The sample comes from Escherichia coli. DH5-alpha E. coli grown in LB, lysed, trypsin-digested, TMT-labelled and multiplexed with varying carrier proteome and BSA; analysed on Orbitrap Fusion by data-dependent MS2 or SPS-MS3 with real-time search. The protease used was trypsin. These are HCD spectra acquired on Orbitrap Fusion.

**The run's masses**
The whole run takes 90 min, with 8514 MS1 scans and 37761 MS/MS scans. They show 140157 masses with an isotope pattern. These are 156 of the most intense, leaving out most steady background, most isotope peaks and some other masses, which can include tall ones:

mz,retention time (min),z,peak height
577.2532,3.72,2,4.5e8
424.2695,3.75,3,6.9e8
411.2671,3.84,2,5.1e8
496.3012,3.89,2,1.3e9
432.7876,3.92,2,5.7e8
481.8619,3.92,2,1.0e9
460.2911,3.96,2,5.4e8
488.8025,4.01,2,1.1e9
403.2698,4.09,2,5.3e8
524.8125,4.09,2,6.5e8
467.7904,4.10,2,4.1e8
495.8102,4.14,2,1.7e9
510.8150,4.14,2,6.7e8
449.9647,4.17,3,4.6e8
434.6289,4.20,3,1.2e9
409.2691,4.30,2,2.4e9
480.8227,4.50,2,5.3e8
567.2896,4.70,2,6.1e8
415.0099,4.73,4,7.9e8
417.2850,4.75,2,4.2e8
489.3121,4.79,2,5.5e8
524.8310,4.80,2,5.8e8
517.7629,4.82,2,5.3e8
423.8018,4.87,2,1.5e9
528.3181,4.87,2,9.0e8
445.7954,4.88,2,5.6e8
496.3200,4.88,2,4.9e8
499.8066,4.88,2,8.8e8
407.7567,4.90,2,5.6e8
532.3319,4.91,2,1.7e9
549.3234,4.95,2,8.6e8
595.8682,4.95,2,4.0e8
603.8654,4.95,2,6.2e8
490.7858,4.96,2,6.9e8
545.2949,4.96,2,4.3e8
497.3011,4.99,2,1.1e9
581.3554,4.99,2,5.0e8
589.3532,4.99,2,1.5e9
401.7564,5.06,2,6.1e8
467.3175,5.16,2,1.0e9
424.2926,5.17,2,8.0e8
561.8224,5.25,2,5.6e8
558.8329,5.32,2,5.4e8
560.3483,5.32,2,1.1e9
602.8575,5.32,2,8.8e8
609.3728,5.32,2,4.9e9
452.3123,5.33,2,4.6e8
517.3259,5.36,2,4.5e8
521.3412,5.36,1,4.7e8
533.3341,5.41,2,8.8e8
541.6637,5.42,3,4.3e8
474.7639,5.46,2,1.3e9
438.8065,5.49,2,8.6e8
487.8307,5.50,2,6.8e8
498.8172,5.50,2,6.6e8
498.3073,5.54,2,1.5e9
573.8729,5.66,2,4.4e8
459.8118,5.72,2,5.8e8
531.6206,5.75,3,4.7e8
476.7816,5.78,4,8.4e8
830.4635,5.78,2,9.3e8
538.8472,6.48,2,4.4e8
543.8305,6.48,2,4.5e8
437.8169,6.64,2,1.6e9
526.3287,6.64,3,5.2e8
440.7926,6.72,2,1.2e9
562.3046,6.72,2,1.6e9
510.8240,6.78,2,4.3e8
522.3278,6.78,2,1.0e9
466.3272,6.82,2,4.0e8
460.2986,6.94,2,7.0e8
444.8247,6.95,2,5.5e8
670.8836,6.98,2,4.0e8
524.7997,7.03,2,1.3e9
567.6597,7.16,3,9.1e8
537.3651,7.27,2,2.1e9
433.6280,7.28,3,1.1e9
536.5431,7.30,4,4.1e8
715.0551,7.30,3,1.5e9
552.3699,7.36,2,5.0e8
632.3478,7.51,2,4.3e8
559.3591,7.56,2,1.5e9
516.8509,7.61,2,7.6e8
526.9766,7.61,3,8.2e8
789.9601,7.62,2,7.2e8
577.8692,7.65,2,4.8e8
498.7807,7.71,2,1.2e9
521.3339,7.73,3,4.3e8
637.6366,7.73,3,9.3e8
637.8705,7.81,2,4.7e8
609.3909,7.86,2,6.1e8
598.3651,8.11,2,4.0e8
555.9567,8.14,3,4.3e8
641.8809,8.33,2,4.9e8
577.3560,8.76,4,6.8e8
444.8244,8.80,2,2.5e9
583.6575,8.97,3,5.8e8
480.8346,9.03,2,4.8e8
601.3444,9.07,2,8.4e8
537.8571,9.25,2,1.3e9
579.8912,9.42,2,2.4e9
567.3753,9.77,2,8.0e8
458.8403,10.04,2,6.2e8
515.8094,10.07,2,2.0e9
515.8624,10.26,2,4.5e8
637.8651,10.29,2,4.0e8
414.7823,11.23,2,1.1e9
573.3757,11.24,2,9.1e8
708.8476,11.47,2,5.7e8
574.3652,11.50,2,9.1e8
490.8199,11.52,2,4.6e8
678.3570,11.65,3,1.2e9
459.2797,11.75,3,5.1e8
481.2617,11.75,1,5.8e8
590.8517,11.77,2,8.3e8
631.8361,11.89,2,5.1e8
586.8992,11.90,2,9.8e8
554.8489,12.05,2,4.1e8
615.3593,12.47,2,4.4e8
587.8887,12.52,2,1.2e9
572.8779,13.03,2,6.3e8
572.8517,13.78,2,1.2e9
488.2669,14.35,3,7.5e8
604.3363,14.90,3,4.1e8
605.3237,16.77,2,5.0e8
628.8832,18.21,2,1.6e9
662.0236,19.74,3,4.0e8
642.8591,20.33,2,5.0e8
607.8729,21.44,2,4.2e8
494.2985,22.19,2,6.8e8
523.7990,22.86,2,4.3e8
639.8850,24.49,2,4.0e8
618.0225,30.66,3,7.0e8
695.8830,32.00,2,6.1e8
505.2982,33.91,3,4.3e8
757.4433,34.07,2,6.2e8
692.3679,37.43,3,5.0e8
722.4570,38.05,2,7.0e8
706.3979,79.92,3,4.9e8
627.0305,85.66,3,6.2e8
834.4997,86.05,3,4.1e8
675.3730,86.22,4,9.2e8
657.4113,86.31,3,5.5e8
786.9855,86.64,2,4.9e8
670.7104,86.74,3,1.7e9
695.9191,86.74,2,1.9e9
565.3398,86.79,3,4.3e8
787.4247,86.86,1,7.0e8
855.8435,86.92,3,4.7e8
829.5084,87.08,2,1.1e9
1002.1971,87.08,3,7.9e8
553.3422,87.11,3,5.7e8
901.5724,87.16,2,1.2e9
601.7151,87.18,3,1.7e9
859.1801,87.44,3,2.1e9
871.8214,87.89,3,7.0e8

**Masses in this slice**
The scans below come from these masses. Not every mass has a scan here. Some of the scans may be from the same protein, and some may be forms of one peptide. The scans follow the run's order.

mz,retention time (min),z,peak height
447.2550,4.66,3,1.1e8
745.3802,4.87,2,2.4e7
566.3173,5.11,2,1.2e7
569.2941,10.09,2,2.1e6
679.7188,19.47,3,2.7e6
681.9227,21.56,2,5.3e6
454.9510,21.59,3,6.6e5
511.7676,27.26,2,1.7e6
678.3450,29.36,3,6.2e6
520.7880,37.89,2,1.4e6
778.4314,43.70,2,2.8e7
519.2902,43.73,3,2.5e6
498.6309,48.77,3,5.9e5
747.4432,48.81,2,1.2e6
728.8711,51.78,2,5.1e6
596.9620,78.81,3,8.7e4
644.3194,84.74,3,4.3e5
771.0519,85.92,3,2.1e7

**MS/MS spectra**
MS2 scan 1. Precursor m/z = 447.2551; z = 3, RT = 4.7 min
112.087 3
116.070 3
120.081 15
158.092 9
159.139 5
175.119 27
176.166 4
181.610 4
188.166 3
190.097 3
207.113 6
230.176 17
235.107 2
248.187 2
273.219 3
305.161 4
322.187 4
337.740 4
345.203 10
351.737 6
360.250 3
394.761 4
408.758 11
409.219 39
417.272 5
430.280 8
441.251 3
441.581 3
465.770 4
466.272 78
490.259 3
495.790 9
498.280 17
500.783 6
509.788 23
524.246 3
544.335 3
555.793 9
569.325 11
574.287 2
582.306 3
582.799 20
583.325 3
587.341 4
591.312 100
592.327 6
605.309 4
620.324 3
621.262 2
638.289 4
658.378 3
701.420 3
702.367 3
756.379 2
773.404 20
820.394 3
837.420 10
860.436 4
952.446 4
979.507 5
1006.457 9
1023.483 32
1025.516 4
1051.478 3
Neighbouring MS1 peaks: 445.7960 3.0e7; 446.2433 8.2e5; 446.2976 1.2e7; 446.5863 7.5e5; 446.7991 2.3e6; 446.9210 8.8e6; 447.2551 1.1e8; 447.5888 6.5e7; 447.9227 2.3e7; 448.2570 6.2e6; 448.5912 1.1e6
Marked peaks:
175.119	y1
322.187	y2
409.219	y3
524.246	y4
638.289	y5
498.280	y6++
345.203	b1
351.737	b2++
408.758	b3++
466.272	b4++
509.788	b5++
583.325	b6++
158.092	y1-NH3
305.161	y2-NH3
621.262	y5-NH3
500.783	b5-H2O++
441.251	p-H2O+++
441.581	p-NH3+++
207.113	internal-SF-CO
235.107	internal-SF
587.341	internal-K(+229.16)ND
112.087	immonium R-NH3
120.081	immonium F
Peptide matches:
  (+229.16)-DK(+229.16)NDSFR, 99%
Source protein: Citrate synthase (gltA, P0ABH7)

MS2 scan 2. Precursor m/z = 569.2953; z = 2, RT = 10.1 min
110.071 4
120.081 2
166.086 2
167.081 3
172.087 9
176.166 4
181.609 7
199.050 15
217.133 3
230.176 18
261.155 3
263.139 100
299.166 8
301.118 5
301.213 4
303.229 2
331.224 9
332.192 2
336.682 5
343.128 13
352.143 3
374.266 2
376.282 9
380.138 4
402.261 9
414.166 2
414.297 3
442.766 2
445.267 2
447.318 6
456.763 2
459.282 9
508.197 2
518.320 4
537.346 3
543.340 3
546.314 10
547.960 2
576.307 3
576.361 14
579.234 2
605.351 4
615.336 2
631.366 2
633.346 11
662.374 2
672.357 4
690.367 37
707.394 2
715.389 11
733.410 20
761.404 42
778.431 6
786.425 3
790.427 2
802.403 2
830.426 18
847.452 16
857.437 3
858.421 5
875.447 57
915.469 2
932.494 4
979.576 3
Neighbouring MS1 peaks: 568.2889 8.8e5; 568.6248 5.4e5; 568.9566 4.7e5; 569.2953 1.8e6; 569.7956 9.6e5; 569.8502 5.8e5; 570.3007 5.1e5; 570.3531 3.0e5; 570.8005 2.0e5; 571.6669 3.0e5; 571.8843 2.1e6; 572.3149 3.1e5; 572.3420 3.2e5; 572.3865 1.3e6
Marked peaks:
166.086	y1
263.139	y2
331.224	b1
402.261	b2
459.282	b3
546.314	b4
633.346	b5
690.367	b6
761.404	b7
875.447	b8
615.336	b5-H2O
672.357	b6-H2O
857.437	b8-H2O
858.421	b8-NH3
303.229	a1
374.266	a2
518.320	a4
605.351	a5
662.374	a6
733.410	a7
847.452	a8
120.081	immonium F
Peptide matches:
  (+229.16)-TAGSSGANPF, 99%
Source protein: Citrate synthase (gltA, P0ABH7)

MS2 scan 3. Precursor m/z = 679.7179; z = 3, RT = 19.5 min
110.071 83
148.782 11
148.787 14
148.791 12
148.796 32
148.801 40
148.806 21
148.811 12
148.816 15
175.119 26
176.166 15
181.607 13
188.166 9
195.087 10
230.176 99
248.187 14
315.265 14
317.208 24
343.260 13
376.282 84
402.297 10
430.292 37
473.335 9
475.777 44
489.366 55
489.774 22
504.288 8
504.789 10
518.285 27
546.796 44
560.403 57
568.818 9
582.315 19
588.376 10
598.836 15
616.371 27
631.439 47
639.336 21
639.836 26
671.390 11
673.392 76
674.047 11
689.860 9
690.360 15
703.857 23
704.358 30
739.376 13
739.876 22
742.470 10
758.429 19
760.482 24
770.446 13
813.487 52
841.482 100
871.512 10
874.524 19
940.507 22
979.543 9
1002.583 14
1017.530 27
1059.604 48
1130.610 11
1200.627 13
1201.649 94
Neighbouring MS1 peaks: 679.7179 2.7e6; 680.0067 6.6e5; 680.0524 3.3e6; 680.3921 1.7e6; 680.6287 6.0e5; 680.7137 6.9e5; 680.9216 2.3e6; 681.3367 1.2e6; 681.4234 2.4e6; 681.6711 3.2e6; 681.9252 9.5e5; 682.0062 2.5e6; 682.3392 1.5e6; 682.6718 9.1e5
Marked peaks:
376.282	y1
489.366	y2
560.403	y3
631.439	y4
760.482	y5
874.524	y6
1002.583	y8
1059.604	y9
598.836	y10++
317.208	b1
430.292	b2
616.371	b3
673.392	b4
770.446	b5
841.482	b6
489.774	b7++
518.285	b8++
546.796	b9++
582.315	b10++
639.336	b11++
703.857	b12++
739.376	b13++
742.470	y5-H2O
402.297	a2
588.376	a3
813.487	a6
674.047	p-NH3+++
195.087	internal-HG
110.071	immonium H
639.836	b11++ isotope
704.358	b12++ isotope
739.876	b13++ isotope
Peptide matches:
  (+229.16)-SLWGPAHGGANEAALK(+229.16), 99%
Source protein: Citrate synthase (gltA, P0ABH7)

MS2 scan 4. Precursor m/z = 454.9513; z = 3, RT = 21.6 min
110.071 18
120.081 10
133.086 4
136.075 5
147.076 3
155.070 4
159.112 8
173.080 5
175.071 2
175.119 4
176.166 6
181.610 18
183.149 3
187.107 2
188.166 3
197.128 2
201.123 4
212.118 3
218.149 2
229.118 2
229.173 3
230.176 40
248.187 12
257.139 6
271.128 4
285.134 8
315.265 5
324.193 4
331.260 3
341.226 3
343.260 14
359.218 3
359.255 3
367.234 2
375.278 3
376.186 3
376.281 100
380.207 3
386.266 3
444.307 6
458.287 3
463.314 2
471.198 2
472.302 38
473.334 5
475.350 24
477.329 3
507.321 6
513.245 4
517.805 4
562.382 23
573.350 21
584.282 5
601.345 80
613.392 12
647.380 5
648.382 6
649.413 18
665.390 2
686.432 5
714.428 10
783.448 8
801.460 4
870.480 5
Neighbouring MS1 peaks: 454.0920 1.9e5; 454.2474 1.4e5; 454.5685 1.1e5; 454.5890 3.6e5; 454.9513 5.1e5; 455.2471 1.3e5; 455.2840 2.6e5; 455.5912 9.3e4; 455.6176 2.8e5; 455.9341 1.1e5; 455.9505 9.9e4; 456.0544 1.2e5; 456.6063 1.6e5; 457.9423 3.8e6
Marked peaks:
376.281	y1
475.350	y2
562.382	y3
649.413	y4
343.260	b1
472.302	b2
601.345	b3
714.428	b4
801.460	b5
359.255	y1-NH3
783.448	b5-H2O
870.480	b6-H2O
315.265	a1
444.307	a2
573.350	a3
686.432	a4
Peptide matches:
  (+229.16)-LEEISSVK(+229.16), 99%
Source protein: Citrate synthase (gltA, P0ABH7)

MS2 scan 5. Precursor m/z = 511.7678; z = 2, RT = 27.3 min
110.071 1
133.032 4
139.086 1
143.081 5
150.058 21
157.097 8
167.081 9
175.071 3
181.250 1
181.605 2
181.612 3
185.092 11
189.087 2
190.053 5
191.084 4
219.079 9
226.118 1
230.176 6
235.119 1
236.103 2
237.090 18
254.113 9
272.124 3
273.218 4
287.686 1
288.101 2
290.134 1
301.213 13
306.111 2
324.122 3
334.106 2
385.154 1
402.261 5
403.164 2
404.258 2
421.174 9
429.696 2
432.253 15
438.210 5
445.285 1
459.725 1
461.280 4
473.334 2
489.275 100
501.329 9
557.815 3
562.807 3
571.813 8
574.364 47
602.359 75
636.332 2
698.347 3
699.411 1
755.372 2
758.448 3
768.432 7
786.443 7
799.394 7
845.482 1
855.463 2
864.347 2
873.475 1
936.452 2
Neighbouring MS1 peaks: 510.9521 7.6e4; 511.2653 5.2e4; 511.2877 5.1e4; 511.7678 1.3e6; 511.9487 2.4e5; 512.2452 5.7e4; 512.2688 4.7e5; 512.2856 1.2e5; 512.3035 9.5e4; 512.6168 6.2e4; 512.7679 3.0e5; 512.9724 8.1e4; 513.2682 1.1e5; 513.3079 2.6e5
Marked peaks:
150.058	y1
237.090	y2
324.122	y3
421.174	y4
301.213	b1
432.253	b2
489.275	b3
602.359	b4
699.411	b5
786.443	b6
873.475	b7
219.079	y2-H2O
306.111	y3-H2O
403.164	y4-H2O
768.432	b6-H2O
855.463	b7-H2O
273.218	a1
404.258	a2
461.280	a3
574.364	a4
758.448	a6
845.482	a7
157.097	internal-PS-CO
167.081	internal-PS-H2O
175.071	internal-SS
185.092	internal-PS
254.113	internal-PSS-H2O
272.124	internal-PSS
Peptide matches:
  (+229.16)-AMGIPSSM, 99%
Source protein: Citrate synthase (gltA, P0ABH7)

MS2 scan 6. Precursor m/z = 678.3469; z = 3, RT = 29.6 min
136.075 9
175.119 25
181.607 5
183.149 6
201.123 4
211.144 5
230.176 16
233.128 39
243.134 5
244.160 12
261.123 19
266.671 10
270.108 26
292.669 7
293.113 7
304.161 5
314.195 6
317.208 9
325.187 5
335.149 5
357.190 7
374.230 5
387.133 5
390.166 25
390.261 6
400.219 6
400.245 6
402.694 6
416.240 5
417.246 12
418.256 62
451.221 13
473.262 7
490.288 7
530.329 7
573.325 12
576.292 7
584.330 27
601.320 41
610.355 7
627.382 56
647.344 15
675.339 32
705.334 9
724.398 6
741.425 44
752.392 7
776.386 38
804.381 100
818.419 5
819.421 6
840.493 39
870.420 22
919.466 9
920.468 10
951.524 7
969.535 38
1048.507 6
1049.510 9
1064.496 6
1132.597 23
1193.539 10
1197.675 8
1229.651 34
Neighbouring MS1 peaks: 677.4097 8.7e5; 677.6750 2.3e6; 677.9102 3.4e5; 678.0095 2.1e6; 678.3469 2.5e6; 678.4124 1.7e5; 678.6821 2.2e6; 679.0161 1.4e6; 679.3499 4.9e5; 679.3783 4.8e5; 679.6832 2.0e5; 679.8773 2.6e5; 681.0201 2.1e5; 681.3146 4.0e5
Marked peaks:
175.119	y1
304.161	y2
417.246	y3
530.329	y4
627.382	y5
314.195	y5++
741.425	y6
840.493	y7
969.535	y8
1132.597	y9
1229.651	y10
675.339	b4
804.381	b5
1064.496	b7
1193.539	b8
400.219	y3-NH3
610.355	y5-NH3
724.398	y6-NH3
951.524	y8-H2O
183.149	internal-PI-CO
211.144	internal-PI
233.128	internal-PY-CO
243.134	internal-LE
261.123	internal-PY
293.113	internal-YE
325.187	internal-NPI
387.133	internal-PC(+57.02)E
390.166	internal-EPY
136.075	immonium Y
Peptide matches:
  (+229.16)-STPC(+57.02)EPYEVNPILER, 99%
Source protein: Citrate synthase (gltA, P0ABH7)

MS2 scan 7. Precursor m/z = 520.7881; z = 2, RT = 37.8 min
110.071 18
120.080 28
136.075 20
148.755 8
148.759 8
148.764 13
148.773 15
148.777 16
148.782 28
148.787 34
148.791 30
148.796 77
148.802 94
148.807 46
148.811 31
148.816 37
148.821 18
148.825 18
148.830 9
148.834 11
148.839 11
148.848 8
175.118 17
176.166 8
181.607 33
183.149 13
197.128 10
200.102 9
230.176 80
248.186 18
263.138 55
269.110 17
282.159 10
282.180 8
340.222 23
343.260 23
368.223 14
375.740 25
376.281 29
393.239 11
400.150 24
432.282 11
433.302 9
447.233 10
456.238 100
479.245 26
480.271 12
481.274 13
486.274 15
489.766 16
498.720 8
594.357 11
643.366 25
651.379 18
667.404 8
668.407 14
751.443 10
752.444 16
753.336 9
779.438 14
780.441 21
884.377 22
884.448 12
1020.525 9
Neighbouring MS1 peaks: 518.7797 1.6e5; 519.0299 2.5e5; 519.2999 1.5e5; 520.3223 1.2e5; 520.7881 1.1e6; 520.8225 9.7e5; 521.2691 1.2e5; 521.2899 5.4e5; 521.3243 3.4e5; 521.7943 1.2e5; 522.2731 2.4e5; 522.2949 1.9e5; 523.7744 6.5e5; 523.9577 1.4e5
Marked peaks: no ion series assigned
Peptide matches: not identified

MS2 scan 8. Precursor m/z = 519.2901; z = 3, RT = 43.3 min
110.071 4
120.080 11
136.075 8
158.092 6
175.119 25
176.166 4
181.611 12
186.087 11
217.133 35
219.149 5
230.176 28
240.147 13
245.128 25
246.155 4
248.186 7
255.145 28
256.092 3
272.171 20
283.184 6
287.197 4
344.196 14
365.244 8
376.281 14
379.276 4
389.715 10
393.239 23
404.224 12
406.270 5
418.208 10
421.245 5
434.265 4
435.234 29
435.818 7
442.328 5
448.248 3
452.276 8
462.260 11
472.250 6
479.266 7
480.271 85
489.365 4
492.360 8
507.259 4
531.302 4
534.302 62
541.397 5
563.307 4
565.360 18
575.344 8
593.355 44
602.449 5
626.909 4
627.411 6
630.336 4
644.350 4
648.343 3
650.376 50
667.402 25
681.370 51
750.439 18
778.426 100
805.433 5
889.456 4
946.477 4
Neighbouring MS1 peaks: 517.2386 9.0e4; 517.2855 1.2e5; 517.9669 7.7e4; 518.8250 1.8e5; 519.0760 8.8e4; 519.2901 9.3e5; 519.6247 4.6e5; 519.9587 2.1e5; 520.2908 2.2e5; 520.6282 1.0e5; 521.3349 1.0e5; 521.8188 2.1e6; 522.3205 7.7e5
Marked peaks:
175.119	y1
272.171	y2
435.234	y3
534.302	y4
681.370	y5
389.715	y6++
593.355	b3
650.376	b4
778.426	b5
158.092	y1-NH3
255.145	y2-NH3
418.208	y3-NH3
889.456	y7-NH3
946.477	y8-NH3
575.344	b3-H2O
186.087	internal-GQ
217.133	internal-PF-CO
245.128	internal-PF
344.196	internal-PFV
507.259	internal-PFVY
120.080	immonium F
136.075	immonium Y
Peptide matches:
  (+229.16)-YSIGQPFVYPR, 99%
Source protein: Citrate synthase (gltA, P0ABH7)

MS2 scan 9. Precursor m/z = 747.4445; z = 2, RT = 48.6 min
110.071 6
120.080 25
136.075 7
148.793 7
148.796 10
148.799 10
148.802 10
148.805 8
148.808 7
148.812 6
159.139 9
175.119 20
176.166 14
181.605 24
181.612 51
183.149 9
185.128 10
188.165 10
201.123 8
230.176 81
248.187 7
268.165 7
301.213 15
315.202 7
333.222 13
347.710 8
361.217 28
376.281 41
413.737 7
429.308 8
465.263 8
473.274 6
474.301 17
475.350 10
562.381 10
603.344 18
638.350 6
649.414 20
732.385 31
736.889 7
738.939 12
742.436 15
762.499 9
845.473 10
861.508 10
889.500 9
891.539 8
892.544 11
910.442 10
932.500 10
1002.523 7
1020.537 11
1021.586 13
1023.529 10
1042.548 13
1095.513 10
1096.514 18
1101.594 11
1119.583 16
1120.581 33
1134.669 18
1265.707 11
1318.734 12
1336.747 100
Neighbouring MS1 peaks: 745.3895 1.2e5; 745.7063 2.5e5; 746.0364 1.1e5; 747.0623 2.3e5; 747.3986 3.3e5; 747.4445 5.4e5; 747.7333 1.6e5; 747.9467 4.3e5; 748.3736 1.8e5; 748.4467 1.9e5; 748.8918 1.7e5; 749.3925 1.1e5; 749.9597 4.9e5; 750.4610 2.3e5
Relative to scan 4, this peptide measures about 131.04 Da heavier. The peaks in common include that scan's y1, y2, y3 and y4. Moved by the same mass: that scan's b1 to 474.301 (b2 here), b2 to 603.344 (b3 here), b3 to 732.385 (b4 here), b4 to 845.473 (b5 here), b5 to 932.500 (b6 here).
Marked peaks:
376.281	y1
475.350	y2
562.381	y3
649.414	y4
762.499	y5
891.539	y6
361.217	b1
474.301	b2
603.344	b3
732.385	b4
845.473	b5
932.500	b6
333.222	a1
738.939	p-NH3++
Peptide matches:
  (+229.16)-MLEEISSVK(+229.16), 99%
Source protein: Citrate synthase (gltA, P0ABH7)

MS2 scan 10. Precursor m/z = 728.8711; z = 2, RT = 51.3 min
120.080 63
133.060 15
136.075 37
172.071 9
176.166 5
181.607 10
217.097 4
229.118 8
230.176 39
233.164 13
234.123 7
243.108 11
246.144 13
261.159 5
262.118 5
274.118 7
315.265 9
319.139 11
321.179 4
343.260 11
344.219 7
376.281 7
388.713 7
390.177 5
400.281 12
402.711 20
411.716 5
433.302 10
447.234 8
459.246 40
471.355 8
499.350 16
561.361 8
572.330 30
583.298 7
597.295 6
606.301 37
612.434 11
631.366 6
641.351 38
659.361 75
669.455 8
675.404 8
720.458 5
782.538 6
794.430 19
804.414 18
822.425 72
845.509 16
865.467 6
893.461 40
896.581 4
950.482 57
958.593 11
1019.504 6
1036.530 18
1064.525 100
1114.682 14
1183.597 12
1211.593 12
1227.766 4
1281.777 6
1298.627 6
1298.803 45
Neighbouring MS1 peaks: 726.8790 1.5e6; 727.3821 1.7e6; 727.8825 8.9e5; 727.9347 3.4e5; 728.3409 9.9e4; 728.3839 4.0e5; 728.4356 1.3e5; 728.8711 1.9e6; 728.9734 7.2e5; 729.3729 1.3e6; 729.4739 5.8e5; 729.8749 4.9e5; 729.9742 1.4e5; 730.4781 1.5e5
Marked peaks:
133.060	y1
246.144	y2
344.219	b1
459.246	b2
572.330	b3
659.361	b4
822.425	b5
893.461	b6
950.482	b7
1064.525	b8
1211.593	b9
229.118	y2-NH3
641.351	b4-H2O
804.414	b5-H2O
631.366	a4
794.430	a5
865.467	a6
1036.530	a8
1183.597	a9
172.071	internal-GN
233.164	internal-FL-CO
234.123	internal-NF-CO
243.108	internal-AGN
261.159	internal-FL
262.118	internal-NF
319.139	internal-GNF
390.177	internal-AGNF
120.080	immonium F
136.075	immonium Y
Peptide matches:
  (+229.16)-NDLSYAGNFLN, 99%
Source protein: Citrate synthase (gltA, P0ABH7)

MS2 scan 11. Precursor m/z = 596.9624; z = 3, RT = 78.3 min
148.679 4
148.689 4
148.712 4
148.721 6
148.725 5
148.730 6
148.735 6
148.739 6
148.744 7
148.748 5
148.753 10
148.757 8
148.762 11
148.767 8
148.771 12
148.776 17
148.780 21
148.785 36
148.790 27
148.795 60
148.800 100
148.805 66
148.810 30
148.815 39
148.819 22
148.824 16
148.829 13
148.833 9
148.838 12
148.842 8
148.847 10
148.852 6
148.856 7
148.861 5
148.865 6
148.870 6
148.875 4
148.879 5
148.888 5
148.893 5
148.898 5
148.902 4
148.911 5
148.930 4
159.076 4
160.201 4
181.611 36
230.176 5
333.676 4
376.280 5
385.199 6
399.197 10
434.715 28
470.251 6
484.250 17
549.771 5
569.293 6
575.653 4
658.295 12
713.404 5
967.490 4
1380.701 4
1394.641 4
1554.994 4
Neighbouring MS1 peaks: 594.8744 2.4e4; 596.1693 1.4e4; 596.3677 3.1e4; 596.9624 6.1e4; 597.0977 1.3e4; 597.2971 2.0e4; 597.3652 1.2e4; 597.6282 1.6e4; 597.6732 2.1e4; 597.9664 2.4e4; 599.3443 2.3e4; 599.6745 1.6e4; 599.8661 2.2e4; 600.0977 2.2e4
Marked peaks:
569.293	b3
333.676	b4++
399.197	b5++
434.715	b6++
967.490	b7
484.250	b7++
549.771	b8++
658.295	b10++
Peptide matches:
  (+229.16)-DSHPMAVMC(+57.02)GITGAL, 65%
Source protein: Citrate synthase (gltA, P0ABH7), if the peptide is right

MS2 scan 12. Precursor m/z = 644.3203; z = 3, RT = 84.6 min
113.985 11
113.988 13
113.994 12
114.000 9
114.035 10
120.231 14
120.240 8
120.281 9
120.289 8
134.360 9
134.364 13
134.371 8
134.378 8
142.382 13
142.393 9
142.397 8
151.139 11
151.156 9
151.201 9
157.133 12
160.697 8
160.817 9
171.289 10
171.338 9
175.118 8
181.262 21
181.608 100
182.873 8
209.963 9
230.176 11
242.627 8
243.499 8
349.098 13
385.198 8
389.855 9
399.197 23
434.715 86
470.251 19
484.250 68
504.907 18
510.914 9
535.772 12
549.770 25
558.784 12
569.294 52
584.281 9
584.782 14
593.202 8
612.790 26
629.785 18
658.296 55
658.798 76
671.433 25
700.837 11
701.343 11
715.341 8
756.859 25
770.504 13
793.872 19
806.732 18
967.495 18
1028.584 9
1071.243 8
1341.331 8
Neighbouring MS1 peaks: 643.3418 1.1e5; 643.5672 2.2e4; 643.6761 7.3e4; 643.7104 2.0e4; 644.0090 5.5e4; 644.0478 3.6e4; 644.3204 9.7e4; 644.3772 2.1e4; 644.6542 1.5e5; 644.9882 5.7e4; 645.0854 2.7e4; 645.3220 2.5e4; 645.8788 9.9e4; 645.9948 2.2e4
Marked peaks:
569.294	b3
399.197	b5++
434.715	b6++
967.495	b7
484.250	b7++
549.770	b8++
629.785	b9++
658.296	b10++
793.872	b13++
658.798	b10++ isotope
Peptide matches:
  (+229.16)-DSHPMAVMC(+57.02)GITGALAA, 98%
Source protein: Citrate synthase (gltA, P0ABH7)

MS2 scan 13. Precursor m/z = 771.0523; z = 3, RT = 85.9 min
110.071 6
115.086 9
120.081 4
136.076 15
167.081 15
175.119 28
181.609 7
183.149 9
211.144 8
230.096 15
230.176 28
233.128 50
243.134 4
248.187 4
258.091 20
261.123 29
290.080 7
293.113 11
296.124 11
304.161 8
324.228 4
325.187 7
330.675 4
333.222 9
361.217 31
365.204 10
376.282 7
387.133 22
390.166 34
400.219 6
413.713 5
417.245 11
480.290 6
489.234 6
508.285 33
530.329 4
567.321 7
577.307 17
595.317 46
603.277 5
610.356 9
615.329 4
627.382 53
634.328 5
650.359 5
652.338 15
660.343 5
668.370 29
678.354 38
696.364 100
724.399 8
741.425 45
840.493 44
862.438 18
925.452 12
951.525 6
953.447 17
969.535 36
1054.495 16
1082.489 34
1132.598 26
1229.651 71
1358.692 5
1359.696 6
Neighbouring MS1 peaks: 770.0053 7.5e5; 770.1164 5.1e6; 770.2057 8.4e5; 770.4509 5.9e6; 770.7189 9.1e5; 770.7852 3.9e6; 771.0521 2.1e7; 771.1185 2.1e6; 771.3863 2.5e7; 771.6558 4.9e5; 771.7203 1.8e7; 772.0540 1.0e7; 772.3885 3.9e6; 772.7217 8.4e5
Relative to scan 6, the neutral mass is about 278.12 Da heavier. Recurring here: that scan's y3, y4, y5, y6, y7, y8, y9 and y10. Moved by the same mass: that scan's b4 to 953.447 (b6 here), b5 to 1082.489 (b7 here).
Marked peaks:
175.119	y1
304.161	y2
417.245	y3
530.329	y4
627.382	y5
741.425	y6
840.493	y7
969.535	y8
1132.598	y9
1229.651	y10
615.329	y10++
1358.692	y11
696.364	b4
953.447	b6
1082.489	b7
400.219	y3-NH3
610.356	y5-NH3
724.399	y6-NH3
951.525	y8-H2O
678.354	b4-H2O
567.321	a3
925.452	a6
1054.495	a7
183.149	internal-PI-CO
211.144	internal-PI
230.096	internal-PC(+57.02)-CO
233.128	internal-PY-CO
243.134	internal-LE
258.091	internal-PC(+57.02)
261.123	internal-PY
290.080	internal-C(+57.02)E
293.113	internal-YE
324.228	internal-PIL
325.187	internal-NPI
387.133	internal-PC(+57.02)E
390.166	internal-EPY
489.234	internal-PYEV
603.277	internal-PYEVN
120.081	immonium F
136.076	immonium Y
1359.696	y11 isotope
Peptide matches:
  (+229.16)-MFSTPC(+57.02)EPYEVNPILER, 99%
Source protein: Citrate synthase (gltA, P0ABH7)

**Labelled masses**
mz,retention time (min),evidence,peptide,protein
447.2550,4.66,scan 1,(+229.16)-DK(+229.16)NDSFR,gltA
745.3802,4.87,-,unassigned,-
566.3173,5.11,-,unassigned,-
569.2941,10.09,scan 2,(+229.16)-TAGSSGANPF,gltA
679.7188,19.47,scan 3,(+229.16)-SLWGPAHGGANEAALK(+229.16),gltA
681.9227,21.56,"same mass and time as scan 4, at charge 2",(+229.16)-LEEISSVK(+229.16),gltA
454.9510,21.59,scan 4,(+229.16)-LEEISSVK(+229.16),gltA
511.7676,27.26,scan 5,(+229.16)-AMGIPSSM,gltA
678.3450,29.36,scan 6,(+229.16)-STPC(+57.02)EPYEVNPILER,gltA
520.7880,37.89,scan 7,unassigned,-
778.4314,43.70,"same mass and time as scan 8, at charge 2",(+229.16)-YSIGQPFVYPR,gltA
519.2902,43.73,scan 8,(+229.16)-YSIGQPFVYPR,gltA
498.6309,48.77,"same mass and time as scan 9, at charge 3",(+229.16)-MLEEISSVK(+229.16),gltA
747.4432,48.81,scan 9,(+229.16)-MLEEISSVK(+229.16),gltA
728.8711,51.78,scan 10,(+229.16)-NDLSYAGNFLN,gltA
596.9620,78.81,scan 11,(+229.16)-DSHPMAVMC(+57.02)GITGAL (uncertain),"gltA, if the peptide is right"
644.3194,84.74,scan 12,(+229.16)-DSHPMAVMC(+57.02)GITGALAA,gltA
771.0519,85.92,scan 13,(+229.16)-MFSTPC(+57.02)EPYEVNPILER,gltA

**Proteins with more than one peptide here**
- Scans 1, 2, 3, 4, 5, 6, 8, 9, 10, 12 and 13: 11 peptides of Citrate synthase (gltA, P0ABH7). These scans cover residues 128-144, 179-200, 202-218, 241-250, 259-283, 294-300 and 372-379 of its 427 residues. Scan 11 may belong here too.